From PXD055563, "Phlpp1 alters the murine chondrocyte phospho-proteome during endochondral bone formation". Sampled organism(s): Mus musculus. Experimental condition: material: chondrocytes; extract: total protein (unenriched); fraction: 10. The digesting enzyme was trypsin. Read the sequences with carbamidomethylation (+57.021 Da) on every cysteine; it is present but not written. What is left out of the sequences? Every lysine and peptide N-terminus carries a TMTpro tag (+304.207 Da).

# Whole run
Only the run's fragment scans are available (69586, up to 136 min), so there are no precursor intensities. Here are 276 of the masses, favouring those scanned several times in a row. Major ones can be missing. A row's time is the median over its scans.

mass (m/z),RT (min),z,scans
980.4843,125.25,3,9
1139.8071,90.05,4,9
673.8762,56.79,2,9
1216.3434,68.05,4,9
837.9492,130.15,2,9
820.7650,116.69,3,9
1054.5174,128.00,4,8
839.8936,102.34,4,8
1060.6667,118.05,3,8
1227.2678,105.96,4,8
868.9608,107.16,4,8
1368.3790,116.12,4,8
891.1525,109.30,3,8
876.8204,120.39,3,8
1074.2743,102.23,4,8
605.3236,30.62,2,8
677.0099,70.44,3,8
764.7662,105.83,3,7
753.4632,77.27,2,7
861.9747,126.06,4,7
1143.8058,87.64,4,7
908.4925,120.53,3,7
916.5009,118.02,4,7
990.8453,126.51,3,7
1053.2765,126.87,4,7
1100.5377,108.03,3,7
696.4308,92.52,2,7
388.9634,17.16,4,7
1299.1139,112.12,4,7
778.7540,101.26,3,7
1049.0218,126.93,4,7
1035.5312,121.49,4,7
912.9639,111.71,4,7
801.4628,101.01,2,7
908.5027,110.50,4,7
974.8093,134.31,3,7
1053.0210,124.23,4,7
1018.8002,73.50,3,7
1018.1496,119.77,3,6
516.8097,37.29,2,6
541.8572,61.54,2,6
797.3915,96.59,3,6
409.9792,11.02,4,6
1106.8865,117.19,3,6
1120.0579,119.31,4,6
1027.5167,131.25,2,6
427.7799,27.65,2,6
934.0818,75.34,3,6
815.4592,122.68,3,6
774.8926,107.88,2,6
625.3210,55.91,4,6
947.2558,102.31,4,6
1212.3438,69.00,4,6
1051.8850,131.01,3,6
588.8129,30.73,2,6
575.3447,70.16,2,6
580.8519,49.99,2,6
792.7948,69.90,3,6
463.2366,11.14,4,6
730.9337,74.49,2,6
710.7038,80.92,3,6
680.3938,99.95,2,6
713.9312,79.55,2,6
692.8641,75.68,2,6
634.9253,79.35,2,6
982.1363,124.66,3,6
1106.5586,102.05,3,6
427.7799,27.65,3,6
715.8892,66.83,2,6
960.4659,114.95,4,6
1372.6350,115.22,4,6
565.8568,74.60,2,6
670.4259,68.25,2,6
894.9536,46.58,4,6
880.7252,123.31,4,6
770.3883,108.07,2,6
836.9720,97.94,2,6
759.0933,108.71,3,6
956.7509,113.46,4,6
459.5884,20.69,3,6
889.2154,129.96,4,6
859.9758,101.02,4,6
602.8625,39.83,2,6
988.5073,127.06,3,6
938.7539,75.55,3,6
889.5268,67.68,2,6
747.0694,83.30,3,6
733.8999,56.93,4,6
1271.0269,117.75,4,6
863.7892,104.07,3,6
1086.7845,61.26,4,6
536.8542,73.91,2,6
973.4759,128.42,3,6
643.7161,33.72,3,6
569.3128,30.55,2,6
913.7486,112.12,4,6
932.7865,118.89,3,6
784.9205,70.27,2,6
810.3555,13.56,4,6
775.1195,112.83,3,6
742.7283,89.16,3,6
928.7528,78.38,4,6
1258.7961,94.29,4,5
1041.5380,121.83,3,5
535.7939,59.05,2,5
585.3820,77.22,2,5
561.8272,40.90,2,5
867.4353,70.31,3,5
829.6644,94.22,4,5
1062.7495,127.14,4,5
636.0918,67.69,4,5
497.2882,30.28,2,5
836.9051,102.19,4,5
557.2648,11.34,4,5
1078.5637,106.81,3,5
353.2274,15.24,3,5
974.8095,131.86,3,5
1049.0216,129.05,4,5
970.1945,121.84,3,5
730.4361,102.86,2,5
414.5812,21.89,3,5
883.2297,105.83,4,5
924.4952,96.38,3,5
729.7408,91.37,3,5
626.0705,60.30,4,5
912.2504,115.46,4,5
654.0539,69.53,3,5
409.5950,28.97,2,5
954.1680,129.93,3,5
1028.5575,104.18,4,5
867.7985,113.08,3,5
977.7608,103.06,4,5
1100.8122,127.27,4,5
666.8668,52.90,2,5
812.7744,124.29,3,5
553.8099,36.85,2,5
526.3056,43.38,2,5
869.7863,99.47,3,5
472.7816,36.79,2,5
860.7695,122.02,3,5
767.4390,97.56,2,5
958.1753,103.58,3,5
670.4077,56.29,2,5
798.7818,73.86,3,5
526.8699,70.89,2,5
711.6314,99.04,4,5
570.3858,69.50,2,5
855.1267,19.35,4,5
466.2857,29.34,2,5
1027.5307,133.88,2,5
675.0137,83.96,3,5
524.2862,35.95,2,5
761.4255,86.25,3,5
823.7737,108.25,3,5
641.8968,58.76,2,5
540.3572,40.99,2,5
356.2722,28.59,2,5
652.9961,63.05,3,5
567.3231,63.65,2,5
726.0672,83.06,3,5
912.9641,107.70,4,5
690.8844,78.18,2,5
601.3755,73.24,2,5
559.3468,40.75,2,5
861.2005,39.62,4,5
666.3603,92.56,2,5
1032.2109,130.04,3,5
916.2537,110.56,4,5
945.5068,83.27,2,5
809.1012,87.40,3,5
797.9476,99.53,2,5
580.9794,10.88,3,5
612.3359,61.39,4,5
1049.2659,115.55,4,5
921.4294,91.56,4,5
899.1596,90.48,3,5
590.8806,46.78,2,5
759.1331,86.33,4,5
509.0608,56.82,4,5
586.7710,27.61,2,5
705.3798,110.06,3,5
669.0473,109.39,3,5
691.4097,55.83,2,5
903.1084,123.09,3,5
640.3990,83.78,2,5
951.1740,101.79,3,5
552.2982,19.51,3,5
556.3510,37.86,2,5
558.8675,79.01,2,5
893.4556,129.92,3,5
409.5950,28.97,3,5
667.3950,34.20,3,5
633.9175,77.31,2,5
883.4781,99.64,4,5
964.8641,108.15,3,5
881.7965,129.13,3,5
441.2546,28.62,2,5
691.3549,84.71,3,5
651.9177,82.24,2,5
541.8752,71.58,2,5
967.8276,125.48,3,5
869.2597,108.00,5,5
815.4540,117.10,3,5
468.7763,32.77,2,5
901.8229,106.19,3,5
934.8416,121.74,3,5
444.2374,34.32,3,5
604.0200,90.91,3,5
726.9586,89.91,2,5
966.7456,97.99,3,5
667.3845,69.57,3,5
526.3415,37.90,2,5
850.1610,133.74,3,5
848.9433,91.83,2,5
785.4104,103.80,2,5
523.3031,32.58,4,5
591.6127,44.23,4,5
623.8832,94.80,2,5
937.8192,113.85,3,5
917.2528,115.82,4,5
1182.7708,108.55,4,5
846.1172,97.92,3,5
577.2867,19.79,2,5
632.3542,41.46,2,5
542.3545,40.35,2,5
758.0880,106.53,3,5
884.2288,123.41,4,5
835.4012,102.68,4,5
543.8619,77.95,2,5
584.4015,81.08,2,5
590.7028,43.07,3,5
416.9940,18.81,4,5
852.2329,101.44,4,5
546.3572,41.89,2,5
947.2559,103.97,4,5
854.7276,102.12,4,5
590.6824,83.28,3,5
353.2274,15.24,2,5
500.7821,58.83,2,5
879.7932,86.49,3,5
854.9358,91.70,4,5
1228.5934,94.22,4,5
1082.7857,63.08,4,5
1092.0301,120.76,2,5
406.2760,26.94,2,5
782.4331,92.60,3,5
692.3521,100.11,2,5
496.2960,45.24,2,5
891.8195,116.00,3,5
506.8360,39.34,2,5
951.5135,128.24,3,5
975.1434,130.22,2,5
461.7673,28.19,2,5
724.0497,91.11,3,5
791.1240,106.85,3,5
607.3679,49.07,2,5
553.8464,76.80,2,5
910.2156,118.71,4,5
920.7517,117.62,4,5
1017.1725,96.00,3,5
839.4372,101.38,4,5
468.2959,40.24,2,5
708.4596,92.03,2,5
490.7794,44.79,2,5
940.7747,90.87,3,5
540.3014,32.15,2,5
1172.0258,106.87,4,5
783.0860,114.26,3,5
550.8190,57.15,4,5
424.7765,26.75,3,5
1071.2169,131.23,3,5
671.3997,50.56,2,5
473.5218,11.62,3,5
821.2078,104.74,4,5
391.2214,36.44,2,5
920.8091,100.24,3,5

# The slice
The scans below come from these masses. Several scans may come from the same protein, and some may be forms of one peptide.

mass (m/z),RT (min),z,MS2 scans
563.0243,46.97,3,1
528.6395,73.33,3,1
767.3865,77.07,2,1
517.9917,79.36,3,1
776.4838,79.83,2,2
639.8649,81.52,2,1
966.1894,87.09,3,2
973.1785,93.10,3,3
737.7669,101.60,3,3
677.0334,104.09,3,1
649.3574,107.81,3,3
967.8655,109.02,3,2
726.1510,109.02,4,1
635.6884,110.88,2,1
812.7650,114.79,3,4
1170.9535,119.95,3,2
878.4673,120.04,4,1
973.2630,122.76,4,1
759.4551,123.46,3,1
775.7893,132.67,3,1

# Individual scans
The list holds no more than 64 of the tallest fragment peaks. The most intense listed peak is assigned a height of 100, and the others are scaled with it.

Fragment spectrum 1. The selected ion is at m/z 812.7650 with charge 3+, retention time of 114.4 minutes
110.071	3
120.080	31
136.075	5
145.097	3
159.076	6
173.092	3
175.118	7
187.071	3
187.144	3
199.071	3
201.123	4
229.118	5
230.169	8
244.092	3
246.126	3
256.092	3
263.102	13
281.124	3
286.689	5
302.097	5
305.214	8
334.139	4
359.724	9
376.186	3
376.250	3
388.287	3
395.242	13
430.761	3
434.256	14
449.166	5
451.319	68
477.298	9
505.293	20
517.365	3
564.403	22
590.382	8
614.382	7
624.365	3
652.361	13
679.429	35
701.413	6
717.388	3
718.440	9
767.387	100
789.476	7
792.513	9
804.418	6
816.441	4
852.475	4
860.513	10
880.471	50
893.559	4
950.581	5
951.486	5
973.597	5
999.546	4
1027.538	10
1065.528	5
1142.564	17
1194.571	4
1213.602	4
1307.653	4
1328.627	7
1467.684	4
Likeliest peptide: EAFDLFDADGTGTIDIK
Posterior probability: 0.99
Source protein: Centrin-2 (Cetn2, Q9R1K9)
Fragment matches:
451.319  y1
564.403  y2
679.429  y3
792.513  y4
893.559  y5
950.581  y6
434.256  b1
505.293  b2
652.361  b3
767.387  b4
880.471  b5
1027.538  b6
1142.564  b7
1213.602  b8
1328.627  b9
477.298  a2
624.365  a3
852.475  a5
999.546  a6
159.076  int GT
187.071  int DA
201.123  int DL-CO
229.118  int DL
244.092  int ADG
263.102  int FD
302.097  int DAD
334.139  int AFD
376.186  int FDL
449.166  int FDAD
120.080  F immonium
305.214  intact tag

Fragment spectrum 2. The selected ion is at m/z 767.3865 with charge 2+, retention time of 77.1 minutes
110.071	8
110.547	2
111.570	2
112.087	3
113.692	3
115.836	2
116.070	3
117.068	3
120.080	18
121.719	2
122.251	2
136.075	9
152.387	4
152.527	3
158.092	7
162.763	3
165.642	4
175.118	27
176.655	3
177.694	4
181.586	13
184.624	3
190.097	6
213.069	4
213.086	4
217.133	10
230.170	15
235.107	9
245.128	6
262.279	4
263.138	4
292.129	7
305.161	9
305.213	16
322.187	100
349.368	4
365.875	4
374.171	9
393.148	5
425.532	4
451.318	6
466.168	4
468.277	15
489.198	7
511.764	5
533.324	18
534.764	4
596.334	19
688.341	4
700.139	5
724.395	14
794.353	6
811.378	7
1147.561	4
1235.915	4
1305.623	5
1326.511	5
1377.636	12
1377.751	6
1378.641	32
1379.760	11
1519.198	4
Likeliest peptide: YQQPFEDFR
Posterior probability: 0.40
Source protein: 1-phosphatidylinositol 4,5-bisphosphate phosphodiesterase gamma-1 (Plcg1, Q62077), if the peptide is right
Fragment matches:
175.118  y1
322.187  y2
468.277  b1
596.334  b2
724.395  b3
158.092  y1-NH3
305.161  y2-NH3
374.171  int PFE
489.198  int PFED
112.087  R-NH3 immonium
120.080  F immonium
136.075  Y immonium
305.213  intact tag

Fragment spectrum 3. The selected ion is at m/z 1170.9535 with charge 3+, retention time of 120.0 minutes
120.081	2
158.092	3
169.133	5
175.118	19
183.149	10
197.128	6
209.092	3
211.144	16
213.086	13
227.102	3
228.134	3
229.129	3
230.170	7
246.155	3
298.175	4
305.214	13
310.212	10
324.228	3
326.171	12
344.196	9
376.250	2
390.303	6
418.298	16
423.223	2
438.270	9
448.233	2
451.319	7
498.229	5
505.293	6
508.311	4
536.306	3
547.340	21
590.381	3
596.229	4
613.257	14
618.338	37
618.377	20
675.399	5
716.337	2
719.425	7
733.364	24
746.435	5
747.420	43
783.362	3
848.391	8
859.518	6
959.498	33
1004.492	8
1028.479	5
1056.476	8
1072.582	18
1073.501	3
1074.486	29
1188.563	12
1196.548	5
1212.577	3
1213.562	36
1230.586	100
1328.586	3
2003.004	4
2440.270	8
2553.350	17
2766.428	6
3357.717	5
Likeliest peptide: LEAEPDLPLVQPVFITVDPERDDVAAMAR
Posterior probability: 0.99
Source protein: Protein SCO2 homolog, mitochondrial (Sco2, Q8VCL2)
Fragment matches:
175.118  y1
246.155  y2
448.233  y4
618.338  y6
733.364  y7
848.391  y8
1004.492  y9
1230.586  y11
418.298  b1
547.340  b2
618.377  b3
747.420  b4
959.498  b6
1072.582  b7
158.092  y1-NH3
229.129  y2-NH3
716.337  y7-NH3
1212.577  y11-H2O
1213.562  y11-NH3
1328.586  y12-NH3
390.303  a1
590.381  a3
719.425  a4
169.133  int PV-CO
183.149  int LP-CO
197.128  int PV
209.092  int EP-H2O
211.144  int LP
213.086  int PD
227.102  int EP
228.134  int VQ
310.212  int PLV
324.228  int LPL
326.171  int PDL
344.196  int PVF
423.223  int PDLP
438.270  int PLVQ
498.229  int DPER
536.306  int PDLPL
613.257  int PERDD
120.081  F immonium
305.214  intact tag

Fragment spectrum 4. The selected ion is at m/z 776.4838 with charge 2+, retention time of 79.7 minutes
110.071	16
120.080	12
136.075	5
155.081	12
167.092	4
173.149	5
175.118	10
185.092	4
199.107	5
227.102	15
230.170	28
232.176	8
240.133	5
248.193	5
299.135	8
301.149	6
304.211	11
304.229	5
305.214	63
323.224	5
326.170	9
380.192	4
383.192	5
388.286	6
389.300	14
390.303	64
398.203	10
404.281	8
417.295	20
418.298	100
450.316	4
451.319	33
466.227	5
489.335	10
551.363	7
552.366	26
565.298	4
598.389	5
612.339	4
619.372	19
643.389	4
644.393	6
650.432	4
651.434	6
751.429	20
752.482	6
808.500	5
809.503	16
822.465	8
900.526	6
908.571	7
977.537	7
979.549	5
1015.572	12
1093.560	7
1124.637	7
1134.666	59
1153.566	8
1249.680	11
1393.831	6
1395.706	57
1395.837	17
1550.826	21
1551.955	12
Likeliest peptide: IPEVGTVTK
Posterior probability: 0.99
Source protein: Leukocyte cell-derived chemotaxin 1 (Cnmd, Q9Z1F6)
Fragment matches:
451.319  y1
552.366  y2
651.434  y3
752.482  y4
809.503  y5
908.571  y6
1134.666  y8
418.298  b1
644.393  b3
390.303  a1
1551.955  precursor
326.170  int PEV
383.192  int PEVG
305.214  intact tag

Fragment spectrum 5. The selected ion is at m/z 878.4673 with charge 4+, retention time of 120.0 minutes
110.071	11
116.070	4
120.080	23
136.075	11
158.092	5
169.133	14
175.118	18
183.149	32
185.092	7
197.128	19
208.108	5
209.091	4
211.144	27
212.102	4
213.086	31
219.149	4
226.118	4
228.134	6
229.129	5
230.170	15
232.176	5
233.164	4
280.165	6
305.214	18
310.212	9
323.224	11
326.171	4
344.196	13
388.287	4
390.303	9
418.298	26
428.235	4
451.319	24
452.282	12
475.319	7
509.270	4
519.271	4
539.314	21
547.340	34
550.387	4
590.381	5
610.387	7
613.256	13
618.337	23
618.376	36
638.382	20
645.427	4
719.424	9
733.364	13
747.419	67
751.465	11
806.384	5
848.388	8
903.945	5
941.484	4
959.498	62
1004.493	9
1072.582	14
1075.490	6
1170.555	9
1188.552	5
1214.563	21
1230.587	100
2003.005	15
Same neutral mass as scan 3, at another charge and at about the same time. Recurring here: scan 3's b6, b7, y1, y6, y7, y8, y9 and y11.
Likeliest peptide: LEAEPDLPLVQPVFITVDPERDDVAAMAR
Posterior probability: 0.90
Source protein: Protein SCO2 homolog, mitochondrial (Sco2, Q8VCL2)
Fragment matches:
175.118  y1
519.271  y5
618.337  y6
733.364  y7
848.388  y8
1004.493  y9
1230.587  y11
418.298  b1
547.340  b2
618.376  b3
747.419  b4
959.498  b6
1072.582  b7
158.092  y1-NH3
229.129  y2-NH3
941.484  b6-H2O
390.303  a1
590.381  a3
719.424  a4
169.133  int PV-CO
183.149  int LP-CO
185.092  int PD-CO
197.128  int PV
211.144  int LP
213.086  int PD
226.118  int QP
228.134  int VQ
310.212  int PLV
326.171  int PDL
344.196  int PVF
613.256  int PERDD
120.080  F immonium
305.214  intact tag

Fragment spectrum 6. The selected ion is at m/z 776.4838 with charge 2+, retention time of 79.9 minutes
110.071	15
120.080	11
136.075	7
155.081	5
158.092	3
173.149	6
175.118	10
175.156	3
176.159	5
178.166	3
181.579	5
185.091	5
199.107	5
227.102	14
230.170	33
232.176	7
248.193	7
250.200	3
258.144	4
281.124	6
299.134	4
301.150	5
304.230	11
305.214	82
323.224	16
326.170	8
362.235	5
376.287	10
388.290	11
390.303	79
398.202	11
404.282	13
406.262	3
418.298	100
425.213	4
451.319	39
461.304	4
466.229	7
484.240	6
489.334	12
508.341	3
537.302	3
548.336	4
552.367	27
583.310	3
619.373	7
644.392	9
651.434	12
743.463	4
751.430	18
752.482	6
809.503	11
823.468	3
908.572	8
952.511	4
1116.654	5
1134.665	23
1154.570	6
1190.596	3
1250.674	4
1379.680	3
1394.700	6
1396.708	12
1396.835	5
The same precursor as scan 4 and at about the same time. The peaks in common include that scan's b3, y1, y2, y3, y4, y5, y6 and y8.
Likeliest peptide: IPEVGTVTK
Posterior probability: 0.99
Source protein: Leukocyte cell-derived chemotaxin 1 (Cnmd, Q9Z1F6)
Fragment matches:
451.319  y1
552.367  y2
651.434  y3
752.482  y4
809.503  y5
908.572  y6
1134.665  y8
418.298  b1
644.392  b3
743.463  b4
1116.654  y8-H2O
390.303  a1
199.107  int PE-CO
227.102  int PE
258.144  int VGT
326.170  int PEV
484.240  int PEVGT
583.310  int PEVGTV
305.214  intact tag

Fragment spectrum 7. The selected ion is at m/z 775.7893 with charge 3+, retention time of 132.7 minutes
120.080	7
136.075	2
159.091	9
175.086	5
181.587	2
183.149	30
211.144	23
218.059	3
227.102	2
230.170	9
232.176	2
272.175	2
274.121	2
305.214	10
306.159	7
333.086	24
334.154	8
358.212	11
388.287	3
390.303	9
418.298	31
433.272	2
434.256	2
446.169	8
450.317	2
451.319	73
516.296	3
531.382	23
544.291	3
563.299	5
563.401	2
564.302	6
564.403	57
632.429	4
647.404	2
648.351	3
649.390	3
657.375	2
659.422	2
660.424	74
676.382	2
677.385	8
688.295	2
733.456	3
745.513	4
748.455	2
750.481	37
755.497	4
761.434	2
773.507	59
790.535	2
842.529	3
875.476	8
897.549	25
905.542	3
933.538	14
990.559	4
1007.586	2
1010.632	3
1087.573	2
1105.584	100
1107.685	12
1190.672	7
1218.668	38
Likeliest peptide: ILELCGDLPIFWLK
Posterior probability: 0.99
Source protein: Leukocyte cell-derived chemotaxin 1 (Cnmd, Q9Z1F6)
Fragment matches:
451.319  y1
564.403  y2
750.481  y3
897.549  y4
1010.632  y5
1107.685  y6
418.298  b1
531.382  b2
660.424  b3
773.507  b4
933.538  b5
990.559  b6
1105.584  b7
1218.668  b8
733.456  y3-NH3
755.497  b4-H2O
1087.573  b7-H2O
390.303  a1
632.429  a3
745.513  a4
905.542  a5
1190.672  a8
183.149  int LP-CO
211.144  int LP
218.059  int CG
274.121  int LC
306.159  int FW-CO
333.086  int CGD
334.154  int FW
358.212  int PIF
446.169  int LCGD
544.291  int PIFW
657.375  int PIFWL
120.080  F immonium
159.091  W immonium
305.214  intact tag

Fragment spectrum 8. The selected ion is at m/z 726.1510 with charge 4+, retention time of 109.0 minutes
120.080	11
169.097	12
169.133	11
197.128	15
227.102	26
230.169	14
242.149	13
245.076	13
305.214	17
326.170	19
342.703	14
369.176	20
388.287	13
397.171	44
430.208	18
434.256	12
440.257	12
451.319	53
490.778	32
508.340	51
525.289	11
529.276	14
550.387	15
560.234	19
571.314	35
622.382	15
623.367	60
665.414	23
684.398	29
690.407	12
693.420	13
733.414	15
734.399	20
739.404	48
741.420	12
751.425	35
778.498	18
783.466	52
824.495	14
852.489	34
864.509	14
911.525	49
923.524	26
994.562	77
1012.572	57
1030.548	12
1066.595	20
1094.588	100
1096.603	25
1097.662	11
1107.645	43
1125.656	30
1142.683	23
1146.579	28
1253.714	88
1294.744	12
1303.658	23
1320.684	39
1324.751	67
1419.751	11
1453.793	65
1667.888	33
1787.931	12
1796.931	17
Likeliest peptide: EHLVQTLQAEVDELQIQDGK
Posterior probability: 0.99
Source protein: Golgin subfamily A member 3 (Golga3, P55937)
Fragment matches:
451.319  y1
508.340  y2
623.367  y3
751.425  y4
864.509  y5
434.256  b1
571.314  b2
684.398  b3
342.703  b3²⁺
783.466  b4
911.525  b5
1012.572  b6
1125.656  b7
1253.714  b8
1324.751  b9
1453.793  b10
1667.888  b12
1796.931  b13
733.414  y4-H2O
734.399  y4-NH3
994.562  b6-H2O
1107.645  b7-H2O
1097.662  a7
242.149  int LQ
245.076  int DE
305.214  intact tag

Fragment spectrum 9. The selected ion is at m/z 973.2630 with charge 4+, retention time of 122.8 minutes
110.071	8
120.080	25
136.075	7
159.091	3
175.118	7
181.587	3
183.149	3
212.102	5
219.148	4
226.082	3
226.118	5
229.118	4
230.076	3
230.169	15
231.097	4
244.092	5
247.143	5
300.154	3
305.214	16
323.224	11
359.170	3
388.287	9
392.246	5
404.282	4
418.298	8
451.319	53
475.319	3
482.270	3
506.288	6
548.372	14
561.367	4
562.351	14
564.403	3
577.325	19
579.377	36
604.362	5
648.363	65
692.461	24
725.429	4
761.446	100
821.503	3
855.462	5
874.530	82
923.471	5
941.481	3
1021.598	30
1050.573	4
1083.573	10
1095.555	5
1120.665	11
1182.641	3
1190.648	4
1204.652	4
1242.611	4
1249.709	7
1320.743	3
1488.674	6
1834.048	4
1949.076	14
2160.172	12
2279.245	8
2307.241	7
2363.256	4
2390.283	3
Likeliest peptide: SNAALLFVEAFPIRDPNFTATEMDNEIQK
Posterior probability: 0.99
Source protein: Condensin-2 complex subunit G2 (Ncapg2, Q6DFV1)
Fragment matches:
451.319  y1
579.377  y2
692.461  y3
821.503  y4
1050.573  y6
392.246  b1
506.288  b2
577.325  b3
648.363  b4
761.446  b5
874.530  b6
1021.598  b7
1120.665  b8
1249.709  b9
1320.743  b10
1834.048  b14
1949.076  b15
2160.172  b17
2307.241  b18
1204.652  b19²⁺
561.367  y2-H2O
562.351  y2-NH3
2390.283  b19-H2O
2279.245  a18
212.102  int PN
219.148  int FV-CO
226.082  int NE-H2O
229.118  int VE
230.076  int DN
231.097  int TE
244.092  int NE
247.143  int FV
300.154  int VEA
359.170  int PNF
482.270  int PIRD
120.080  F immonium
305.214  intact tag

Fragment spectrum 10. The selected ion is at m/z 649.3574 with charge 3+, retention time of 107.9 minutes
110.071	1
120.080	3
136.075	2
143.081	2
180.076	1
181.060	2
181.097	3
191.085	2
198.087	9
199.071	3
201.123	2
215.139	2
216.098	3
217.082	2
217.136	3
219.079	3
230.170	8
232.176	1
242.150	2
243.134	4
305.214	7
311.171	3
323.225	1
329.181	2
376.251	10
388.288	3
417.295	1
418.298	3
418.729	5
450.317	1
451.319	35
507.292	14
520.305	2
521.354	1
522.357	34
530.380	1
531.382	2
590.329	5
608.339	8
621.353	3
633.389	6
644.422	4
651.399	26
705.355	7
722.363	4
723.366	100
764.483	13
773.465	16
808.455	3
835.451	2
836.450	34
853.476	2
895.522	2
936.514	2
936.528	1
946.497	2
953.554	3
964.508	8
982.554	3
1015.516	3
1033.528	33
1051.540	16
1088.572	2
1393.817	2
Likeliest peptide: AMTDLQSMLEAK
Posterior probability: 0.99
Source protein: Golgin subfamily A member 3 (Golga3, P55937)
Fragment matches:
451.319  y1
522.357  y2
651.399  y3
764.483  y4
895.522  y5
982.554  y6
376.251  b1
507.292  b2
608.339  b3
723.366  b4
836.450  b5
964.508  b6
1051.540  b7
633.389  y3-H2O
590.329  b3-H2O
705.355  b4-H2O
946.497  b6-H2O
1033.528  b7-H2O
808.455  a5
936.514  a6
191.085  int SM-CO
198.087  int QS-H2O
199.071  int TD-H2O
215.139  int LE-CO
216.098  int QS
217.082  int TD
219.079  int SM
242.150  int LQ
243.134  int LE
311.171  int LQS-H2O
329.181  int LQS
305.214  intact tag

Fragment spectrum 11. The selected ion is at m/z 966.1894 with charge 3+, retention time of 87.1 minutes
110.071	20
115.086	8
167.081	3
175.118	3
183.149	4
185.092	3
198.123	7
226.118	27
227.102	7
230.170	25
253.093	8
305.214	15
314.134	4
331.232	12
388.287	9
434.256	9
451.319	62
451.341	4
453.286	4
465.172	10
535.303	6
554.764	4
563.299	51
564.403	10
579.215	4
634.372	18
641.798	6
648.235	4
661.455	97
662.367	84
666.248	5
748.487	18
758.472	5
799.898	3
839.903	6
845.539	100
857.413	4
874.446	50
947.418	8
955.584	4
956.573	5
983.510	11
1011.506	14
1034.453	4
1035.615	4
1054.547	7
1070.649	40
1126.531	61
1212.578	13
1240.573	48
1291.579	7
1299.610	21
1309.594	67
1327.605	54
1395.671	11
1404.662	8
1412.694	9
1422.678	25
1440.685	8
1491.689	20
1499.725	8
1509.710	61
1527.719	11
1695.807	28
Likeliest peptide: EEVPDHDNSLSVSIPQPSPLK
Posterior probability: 0.99
Source protein: Aggrecan core protein (Acan, Q61282)
Fragment matches:
451.319  y1
564.403  y2
661.455  y3
331.232  y3²⁺
748.487  y4
845.539  y5
1070.649  y7
434.256  b1
563.299  b2
662.367  b3
874.446  b5
1011.506  b6
1126.531  b7
1240.573  b8
1327.605  b9
1440.685  b10
1527.719  b11
857.413  b13²⁺
955.584  y6-H2O
956.573  y6-NH3
554.764  b7-H2O²⁺
1309.594  b9-H2O
1422.678  b10-H2O
1509.710  b11-H2O
1695.807  b13-H2O
535.303  a2
634.372  a3
983.510  a6
1212.578  a8
1299.610  a9
1412.694  a10
1499.725  a11
167.081  int PS-H2O
185.092  int PS
198.123  int PQ-CO
226.118  int PQ
253.093  int DH
465.172  int PDHD
579.215  int PDHDN
666.248  int PDHDNS
110.071  H immonium
305.214  intact tag

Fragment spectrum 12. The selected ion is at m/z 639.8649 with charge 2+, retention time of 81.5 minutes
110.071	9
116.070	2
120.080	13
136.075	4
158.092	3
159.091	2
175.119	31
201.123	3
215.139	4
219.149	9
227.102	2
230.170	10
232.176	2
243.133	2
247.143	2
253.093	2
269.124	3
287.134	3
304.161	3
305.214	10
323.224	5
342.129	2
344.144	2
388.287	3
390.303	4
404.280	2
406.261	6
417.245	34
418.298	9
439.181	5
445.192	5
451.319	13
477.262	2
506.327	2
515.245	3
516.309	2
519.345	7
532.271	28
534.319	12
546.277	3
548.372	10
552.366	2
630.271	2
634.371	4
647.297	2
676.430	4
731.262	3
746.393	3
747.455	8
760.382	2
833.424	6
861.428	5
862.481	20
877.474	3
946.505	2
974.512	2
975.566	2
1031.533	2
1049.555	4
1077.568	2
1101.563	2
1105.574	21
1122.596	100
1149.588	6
Likeliest peptide: LTLDDIER
Posterior probability: 0.99
Source protein: Ubiquitin-like protein 4A (Ubl4a, P21126)
Fragment matches:
175.119  y1
304.161  y2
417.245  y3
532.271  y4
647.297  y5
760.382  y6
861.428  y7
418.298  b1
519.345  b2
747.455  b4
862.481  b5
975.566  b6
158.092  y1-NH3
287.134  y2-NH3
515.245  y4-NH3
630.271  y5-NH3
390.303  a1
344.144  int LDD
445.192  int TLDD
305.214  intact tag

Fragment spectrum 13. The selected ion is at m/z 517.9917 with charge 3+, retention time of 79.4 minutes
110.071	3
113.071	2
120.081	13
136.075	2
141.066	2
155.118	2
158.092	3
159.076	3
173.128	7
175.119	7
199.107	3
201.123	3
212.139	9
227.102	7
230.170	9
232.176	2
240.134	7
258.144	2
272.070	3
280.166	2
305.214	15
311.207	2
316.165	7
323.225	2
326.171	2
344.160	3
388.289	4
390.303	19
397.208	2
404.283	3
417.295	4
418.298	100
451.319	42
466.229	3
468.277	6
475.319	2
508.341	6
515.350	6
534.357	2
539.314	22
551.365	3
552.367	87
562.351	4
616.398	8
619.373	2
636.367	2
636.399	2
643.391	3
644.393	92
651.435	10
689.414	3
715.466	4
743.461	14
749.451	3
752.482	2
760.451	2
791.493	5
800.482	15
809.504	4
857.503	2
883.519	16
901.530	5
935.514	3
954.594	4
Same neutral mass as scan 4, at another charge and at about the same time. Shared peaks include that scan's b1, b3, y1, y2, y3, y4 and y5.
Likeliest peptide: IPEVGTVTK
Posterior probability: 0.99
Source protein: Leukocyte cell-derived chemotaxin 1 (Cnmd, Q9Z1F6)
Fragment matches:
451.319  y1
552.367  y2
651.435  y3
752.482  y4
809.504  y5
418.298  b1
515.350  b2
644.393  b3
743.461  b4
800.482  b5
901.530  b6
534.357  y2-H2O
791.493  y5-H2O
883.519  b6-H2O
390.303  a1
616.398  a3
715.466  a4
141.066  int GT-H2O
159.076  int GT
173.128  int TV-CO
199.107  int PE-CO
201.123  int TV
227.102  int PE
240.134  int VGT-H2O
258.144  int VGT
326.171  int PEV
305.214  intact tag

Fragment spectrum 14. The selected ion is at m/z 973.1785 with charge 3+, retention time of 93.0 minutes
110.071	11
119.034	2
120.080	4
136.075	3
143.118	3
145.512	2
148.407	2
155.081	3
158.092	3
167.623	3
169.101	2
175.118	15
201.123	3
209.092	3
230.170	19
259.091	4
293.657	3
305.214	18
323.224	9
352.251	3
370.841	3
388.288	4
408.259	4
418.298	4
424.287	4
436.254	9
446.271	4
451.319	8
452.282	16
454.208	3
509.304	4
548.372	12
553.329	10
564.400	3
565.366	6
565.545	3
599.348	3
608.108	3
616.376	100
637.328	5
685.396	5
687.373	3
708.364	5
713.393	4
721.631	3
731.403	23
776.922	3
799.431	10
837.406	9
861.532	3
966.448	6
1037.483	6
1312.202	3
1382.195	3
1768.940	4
Likeliest peptide: MGSGAEEAIEVNDFKN[Deamidated]GITGIR
Posterior probability: 0.90
Source protein: Leukocyte cell-derived chemotaxin 1 (Cnmd, Q9Z1F6)
Fragment matches:
175.118  y1
446.271  y4
616.376  y6
731.403  y7
436.254  b1
637.328  b4
708.364  b5
837.406  b6
966.448  b7
1037.483  b8
158.092  y1-NH3
599.348  y6-NH3
408.259  a1
259.091  int EE
120.080  F immonium
305.214  intact tag

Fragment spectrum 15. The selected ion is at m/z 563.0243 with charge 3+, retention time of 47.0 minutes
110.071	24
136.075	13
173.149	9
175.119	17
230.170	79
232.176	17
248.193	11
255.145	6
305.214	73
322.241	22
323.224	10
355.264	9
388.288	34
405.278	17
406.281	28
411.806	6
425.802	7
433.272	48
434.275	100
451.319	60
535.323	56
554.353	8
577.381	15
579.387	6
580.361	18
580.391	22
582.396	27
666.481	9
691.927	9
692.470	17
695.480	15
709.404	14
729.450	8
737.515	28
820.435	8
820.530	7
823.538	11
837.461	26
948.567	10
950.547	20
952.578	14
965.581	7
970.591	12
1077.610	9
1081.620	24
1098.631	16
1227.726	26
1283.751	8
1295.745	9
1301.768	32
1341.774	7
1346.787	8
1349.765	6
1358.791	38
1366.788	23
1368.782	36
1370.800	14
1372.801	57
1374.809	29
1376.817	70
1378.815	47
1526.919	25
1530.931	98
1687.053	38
Likeliest peptide: KIGAEEK
Posterior probability: 0.90
Source protein: Zinc finger protein 112 (Znf112, Q0VAW7)
Fragment matches:
451.319  y1
580.361  y2
709.404  y3
837.461  y5
950.547  y6
737.515  b1
425.802  b2²⁺
554.353  b5²⁺
820.435  y5-NH3
1687.053  precursor
305.214  intact tag

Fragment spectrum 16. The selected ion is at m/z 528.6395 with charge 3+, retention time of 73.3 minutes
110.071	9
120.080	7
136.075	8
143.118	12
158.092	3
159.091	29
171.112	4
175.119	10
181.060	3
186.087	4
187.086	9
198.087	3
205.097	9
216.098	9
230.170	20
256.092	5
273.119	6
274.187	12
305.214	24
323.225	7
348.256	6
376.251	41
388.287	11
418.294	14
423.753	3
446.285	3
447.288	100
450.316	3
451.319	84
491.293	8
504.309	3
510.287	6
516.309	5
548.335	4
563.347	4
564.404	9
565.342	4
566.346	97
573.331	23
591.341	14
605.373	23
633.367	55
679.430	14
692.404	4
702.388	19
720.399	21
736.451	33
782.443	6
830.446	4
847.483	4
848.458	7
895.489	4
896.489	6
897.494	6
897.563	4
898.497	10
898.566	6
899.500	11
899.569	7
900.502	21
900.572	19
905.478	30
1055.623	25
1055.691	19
Likeliest peptide: AAWSQGLDK
Posterior probability: 0.99
Source protein: Aggrecan core protein (Acan, Q61282)
Fragment matches:
451.319  y1
566.346  y2
679.430  y3
736.451  y4
376.251  b1
447.288  b2
633.367  b3
720.399  b4
848.458  b5
905.478  b6
548.335  y2-H2O
847.483  y5-NH3
423.753  y5-H2O²⁺
702.388  b4-H2O
830.446  b5-H2O
348.256  a1
605.373  a3
692.404  a4
143.118  int GL-CO
158.092  int QG-CO
171.112  int GL
186.087  int QG
198.087  int SQ-H2O
216.098  int SQ
273.119  int SQG
159.091  W immonium
305.214  intact tag

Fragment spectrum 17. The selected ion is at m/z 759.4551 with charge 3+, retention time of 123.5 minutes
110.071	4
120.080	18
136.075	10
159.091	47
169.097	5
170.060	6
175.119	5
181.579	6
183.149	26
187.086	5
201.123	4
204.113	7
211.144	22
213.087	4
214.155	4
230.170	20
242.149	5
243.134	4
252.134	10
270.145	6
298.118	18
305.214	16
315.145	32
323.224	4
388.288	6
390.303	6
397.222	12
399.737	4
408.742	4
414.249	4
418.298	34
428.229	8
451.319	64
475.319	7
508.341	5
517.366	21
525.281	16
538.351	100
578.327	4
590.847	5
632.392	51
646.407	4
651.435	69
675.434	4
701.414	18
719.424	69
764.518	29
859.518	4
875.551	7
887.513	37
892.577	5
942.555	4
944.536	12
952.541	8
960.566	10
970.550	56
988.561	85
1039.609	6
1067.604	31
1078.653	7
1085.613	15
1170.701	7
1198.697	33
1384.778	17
Likeliest peptide: LVDSPATPIWQLISK
Posterior probability: 0.99
Source protein: Ubiquitin-like protein 4A (Ubl4a, P21126)
Fragment matches:
451.319  y1
538.351  y2
651.435  y3
764.518  y4
892.577  y5
1078.653  y6
418.298  b1
517.366  b2
632.392  b3
719.424  b4
887.513  b6
988.561  b7
1085.613  b8
1198.697  b9
1384.778  b10
875.551  y5-NH3
701.414  b4-H2O
970.550  b7-H2O
1067.604  b8-H2O
390.303  a1
859.518  a6
960.566  a7
1170.701  a9
169.097  int PA
183.149  int PI-CO
201.123  int IS
211.144  int PI
214.155  int QL-CO
242.149  int QL
252.134  int PAT-H2O
270.145  int PAT
315.145  int WQ
397.222  int PIW
428.229  int IWQ
525.281  int PIWQ
159.091  W immonium
305.214  intact tag

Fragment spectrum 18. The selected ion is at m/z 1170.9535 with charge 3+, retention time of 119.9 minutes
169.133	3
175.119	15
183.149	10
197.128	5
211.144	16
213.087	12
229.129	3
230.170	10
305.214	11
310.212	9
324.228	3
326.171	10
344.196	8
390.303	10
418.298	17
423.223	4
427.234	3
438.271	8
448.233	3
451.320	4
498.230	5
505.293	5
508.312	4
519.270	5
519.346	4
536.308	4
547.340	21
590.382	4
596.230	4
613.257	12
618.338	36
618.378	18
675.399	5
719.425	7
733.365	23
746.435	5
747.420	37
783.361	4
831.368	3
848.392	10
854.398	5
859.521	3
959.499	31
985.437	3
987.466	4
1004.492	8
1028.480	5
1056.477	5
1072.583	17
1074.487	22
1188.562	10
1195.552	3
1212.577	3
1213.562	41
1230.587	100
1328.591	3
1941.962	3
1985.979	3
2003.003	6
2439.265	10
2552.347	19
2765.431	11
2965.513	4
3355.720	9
The same precursor as scan 3 and at about the same time. Recurring here: that scan's b7, y1, y4, y6, y7, y8, y9 and y11.
Likeliest peptide: LEAEPDLPLVQPVFITVDPERDDVAAMAR
Posterior probability: 0.99
Source protein: Protein SCO2 homolog, mitochondrial (Sco2, Q8VCL2)
Fragment matches:
175.119  y1
448.233  y4
519.270  y5
618.338  y6
733.365  y7
848.392  y8
1004.492  y9
1230.587  y11
2439.265  y22
2552.347  y23
418.298  b1
547.340  b2
618.378  b3
747.420  b4
959.499  b6
1072.583  b7
229.129  y2-NH3
831.368  y8-NH3
987.466  y9-NH3
1212.577  y11-H2O
1213.562  y11-NH3
1328.591  y12-NH3
390.303  a1
519.346  a2
590.382  a3
719.425  a4
169.133  int PV-CO
183.149  int LP-CO
197.128  int PV
211.144  int LP
213.087  int PD
310.212  int PLV
324.228  int LPL
326.171  int PDL
344.196  int PVF
423.223  int PDLP
438.271  int PLVQ
498.230  int DPER
536.308  int PDLPL
613.257  int PERDD
305.214  intact tag

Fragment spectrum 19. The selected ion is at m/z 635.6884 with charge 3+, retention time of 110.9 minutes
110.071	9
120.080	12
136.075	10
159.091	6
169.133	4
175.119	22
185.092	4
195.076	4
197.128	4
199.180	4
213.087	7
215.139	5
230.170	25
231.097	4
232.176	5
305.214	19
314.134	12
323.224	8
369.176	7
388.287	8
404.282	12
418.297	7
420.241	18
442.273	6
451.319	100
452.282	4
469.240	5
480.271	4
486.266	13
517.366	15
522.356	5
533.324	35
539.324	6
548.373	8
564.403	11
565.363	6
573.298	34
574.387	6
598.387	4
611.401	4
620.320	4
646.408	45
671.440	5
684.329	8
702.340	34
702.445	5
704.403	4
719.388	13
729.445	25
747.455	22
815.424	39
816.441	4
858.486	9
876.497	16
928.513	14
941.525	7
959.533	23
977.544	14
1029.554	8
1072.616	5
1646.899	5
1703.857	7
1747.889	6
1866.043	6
Likeliest peptide: DLLTETLLESPVDR
Posterior probability: 0.99
Source protein: Condensin-2 complex subunit G2 (Ncapg2, Q6DFV1)
Fragment matches:
175.119  y1
486.266  y4
573.298  y5
702.340  y6
815.424  y7
928.513  y8
1029.554  y9
420.241  b1
533.324  b2
646.408  b3
747.455  b4
876.497  b5
977.544  b6
469.240  y4-NH3
684.329  y6-H2O
729.445  b4-H2O
858.486  b5-H2O
959.533  b6-H2O
1072.616  b7-H2O
169.133  int PV-CO
185.092  int SP
197.128  int PV
213.087  int TE-H2O
215.139  int LT
231.097  int TE
314.134  int ESP
305.214  intact tag

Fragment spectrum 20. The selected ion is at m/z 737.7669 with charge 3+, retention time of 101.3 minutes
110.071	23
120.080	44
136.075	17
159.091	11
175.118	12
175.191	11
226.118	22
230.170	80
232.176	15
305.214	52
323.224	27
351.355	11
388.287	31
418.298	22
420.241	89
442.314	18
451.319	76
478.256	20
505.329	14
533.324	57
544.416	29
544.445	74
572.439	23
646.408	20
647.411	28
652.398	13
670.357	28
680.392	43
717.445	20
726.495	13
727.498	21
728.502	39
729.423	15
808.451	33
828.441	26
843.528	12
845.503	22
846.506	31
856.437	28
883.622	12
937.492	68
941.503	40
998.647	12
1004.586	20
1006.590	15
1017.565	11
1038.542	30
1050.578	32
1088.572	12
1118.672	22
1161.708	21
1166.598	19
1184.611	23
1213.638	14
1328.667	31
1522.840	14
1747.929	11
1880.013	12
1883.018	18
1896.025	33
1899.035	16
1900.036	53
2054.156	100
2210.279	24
Likeliest peptide: DIFQEIYDKK
Posterior probability: 0.99
Source protein: Isocitrate dehydrogenase [NADP] cytoplasmic (Idh1, O88844)
Fragment matches:
451.319  y1
883.622  y2
442.314  y2²⁺
998.647  y3
1161.708  y4
420.241  b1
533.324  b2
680.392  b3
808.451  b4
937.492  b5
1050.578  b6
1213.638  b7
1328.667  b8
505.329  a2
652.398  a3
120.080  F immonium
136.075  Y immonium
305.214  intact tag

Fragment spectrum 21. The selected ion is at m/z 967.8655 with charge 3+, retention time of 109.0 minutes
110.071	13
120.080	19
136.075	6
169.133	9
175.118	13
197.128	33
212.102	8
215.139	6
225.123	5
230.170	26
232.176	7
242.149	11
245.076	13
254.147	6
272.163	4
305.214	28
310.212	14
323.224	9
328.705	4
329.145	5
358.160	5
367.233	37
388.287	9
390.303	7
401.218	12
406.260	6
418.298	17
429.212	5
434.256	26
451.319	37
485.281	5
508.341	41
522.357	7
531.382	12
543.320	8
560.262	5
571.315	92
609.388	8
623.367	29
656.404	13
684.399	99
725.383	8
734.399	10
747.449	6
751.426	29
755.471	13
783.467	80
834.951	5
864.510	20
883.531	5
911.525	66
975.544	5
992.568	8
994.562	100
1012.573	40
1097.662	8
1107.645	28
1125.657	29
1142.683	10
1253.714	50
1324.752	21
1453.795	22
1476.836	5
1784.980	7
The same neutral mass as scan 8, in a different charge state and at about the same time. The peaks in common include scan 8's b8, b9, b10, y1, y2, y3, y4 and y5.
Likeliest peptide: EHLVQTLQAEVDELQIQDGK
Posterior probability: 0.99
Source protein: Golgin subfamily A member 3 (Golga3, P55937)
Fragment matches:
451.319  y1
508.341  y2
623.367  y3
751.426  y4
864.510  y5
992.568  y6
434.256  b1
571.315  b2
684.399  b3
783.467  b4
911.525  b5
1012.573  b6
1125.657  b7
1253.714  b8
1324.752  b9
1453.795  b10
734.399  y4-NH3
975.544  y6-NH3
994.562  b6-H2O
1107.645  b7-H2O
406.260  a1
543.320  a2
656.404  a3
755.471  a4
883.531  a5
1097.662  a7
197.128  int TL-H2O
215.139  int TL
242.149  int LQ
245.076  int DE
329.145  int QAE
358.160  int DEL
110.071  H immonium
305.214  intact tag

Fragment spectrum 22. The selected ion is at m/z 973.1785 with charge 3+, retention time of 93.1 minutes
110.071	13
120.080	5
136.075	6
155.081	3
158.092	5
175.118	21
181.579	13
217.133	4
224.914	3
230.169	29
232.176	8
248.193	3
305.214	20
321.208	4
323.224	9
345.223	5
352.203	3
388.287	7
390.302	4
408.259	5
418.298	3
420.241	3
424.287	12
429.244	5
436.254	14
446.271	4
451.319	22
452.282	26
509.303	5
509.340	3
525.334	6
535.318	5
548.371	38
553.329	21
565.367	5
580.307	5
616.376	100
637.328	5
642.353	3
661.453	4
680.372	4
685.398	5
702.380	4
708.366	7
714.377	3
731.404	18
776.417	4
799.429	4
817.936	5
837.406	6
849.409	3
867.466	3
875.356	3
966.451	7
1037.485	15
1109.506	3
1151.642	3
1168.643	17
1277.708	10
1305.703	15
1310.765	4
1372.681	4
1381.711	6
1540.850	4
The same precursor as scan 14 and at about the same time. The peaks in common include scan 14's b5, b6, b7, b8, y1, y4, y6 and y7.
Likeliest peptide: MGSGAEEAIEVNDFKN[Deamidated]GITGIR
Posterior probability: 0.90
Source protein: Leukocyte cell-derived chemotaxin 1 (Cnmd, Q9Z1F6)
Fragment matches:
175.118  y1
345.223  y3
446.271  y4
616.376  y6
731.404  y7
1310.765  y9
436.254  b1
580.307  b3
637.328  b4
708.366  b5
837.406  b6
966.451  b7
1037.485  b8
158.092  y1-NH3
429.244  y4-NH3
714.377  y7-NH3
408.259  a1
680.372  a5
120.080  F immonium
305.214  intact tag

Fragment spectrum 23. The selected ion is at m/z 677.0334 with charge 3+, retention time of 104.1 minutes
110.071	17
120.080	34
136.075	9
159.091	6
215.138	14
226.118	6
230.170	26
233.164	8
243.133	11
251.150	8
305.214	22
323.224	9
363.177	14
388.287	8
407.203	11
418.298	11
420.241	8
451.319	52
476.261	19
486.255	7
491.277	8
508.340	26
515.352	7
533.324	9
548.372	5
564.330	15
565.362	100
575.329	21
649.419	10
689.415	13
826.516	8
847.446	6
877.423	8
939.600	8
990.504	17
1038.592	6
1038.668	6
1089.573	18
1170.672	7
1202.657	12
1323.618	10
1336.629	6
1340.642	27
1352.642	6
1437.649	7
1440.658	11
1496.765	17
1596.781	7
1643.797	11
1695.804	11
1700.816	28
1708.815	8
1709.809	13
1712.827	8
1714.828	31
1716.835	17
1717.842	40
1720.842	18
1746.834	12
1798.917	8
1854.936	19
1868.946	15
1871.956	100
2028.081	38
Likeliest peptide: not identified

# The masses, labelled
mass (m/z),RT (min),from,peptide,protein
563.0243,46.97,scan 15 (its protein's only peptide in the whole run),KIGAEEK,Znf112 (rests on one peptide)
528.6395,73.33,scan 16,AAWSQGLDK,Acan
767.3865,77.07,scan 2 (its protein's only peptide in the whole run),YQQPFEDFR (only a guess),"Plcg1, if the peptide is right (rests on one peptide)"
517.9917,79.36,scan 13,IPEVGTVTK,Cnmd
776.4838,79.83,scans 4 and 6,IPEVGTVTK,Cnmd
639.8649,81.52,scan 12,LTLDDIER,Ubl4a
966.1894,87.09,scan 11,EEVPDHDNSLSVSIPQPSPLK,Acan
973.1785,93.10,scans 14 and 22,MGSGAEEAIEVNDFKN[Deamidated]GITGIR,Cnmd
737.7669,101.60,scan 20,DIFQEIYDKK,Idh1
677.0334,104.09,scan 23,unlabelled,-
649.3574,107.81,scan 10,AMTDLQSMLEAK,Golga3
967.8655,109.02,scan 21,EHLVQTLQAEVDELQIQDGK,Golga3
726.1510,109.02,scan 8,EHLVQTLQAEVDELQIQDGK,Golga3
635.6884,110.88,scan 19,DLLTETLLESPVDR,Ncapg2
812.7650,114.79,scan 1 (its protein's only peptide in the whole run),EAFDLFDADGTGTIDIK,Cetn2 (rests on one peptide)
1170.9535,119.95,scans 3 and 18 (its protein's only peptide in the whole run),LEAEPDLPLVQPVFITVDPERDDVAAMAR,Sco2 (rests on one peptide)
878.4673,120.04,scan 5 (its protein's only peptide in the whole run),LEAEPDLPLVQPVFITVDPERDDVAAMAR,Sco2 (rests on one peptide)
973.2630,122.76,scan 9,SNAALLFVEAFPIRDPNFTATEMDNEIQK,Ncapg2
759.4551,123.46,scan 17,LVDSPATPIWQLISK,Ubl4a
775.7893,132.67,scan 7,ILELCGDLPIFWLK,Cnmd

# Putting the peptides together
- Scans 4, 6, 7, 13, 14 and 22: 3 peptides of Leukocyte cell-derived chemotaxin 1 (Cnmd, Q9Z1F6). These scans cover residues 104-125, 142-150 and 189-202 of its 334 residues.
- Scans 8, 10 and 21: 2 peptides of Golgin subfamily A member 3 (Golga3, P55937). These scans cover residues 479-490 and 1223-1242 of its 1487 residues.
- Scans 9 and 19: 2 peptides of Condensin-2 complex subunit G2 (Ncapg2, Q6DFV1). These scans cover residues 56-69 and 347-375 of its 1138 residues.
- Scans 11 and 16: 2 peptides of Aggrecan core protein (Acan, Q61282). These scans cover residues 20-40 and 622-630 of its 2132 residues.
- Scans 12 and 17: 2 peptides of Ubiquitin-like protein 4A (Ubl4a, P21126). These scans cover residues 87-101 and 130-137 of its 157 residues.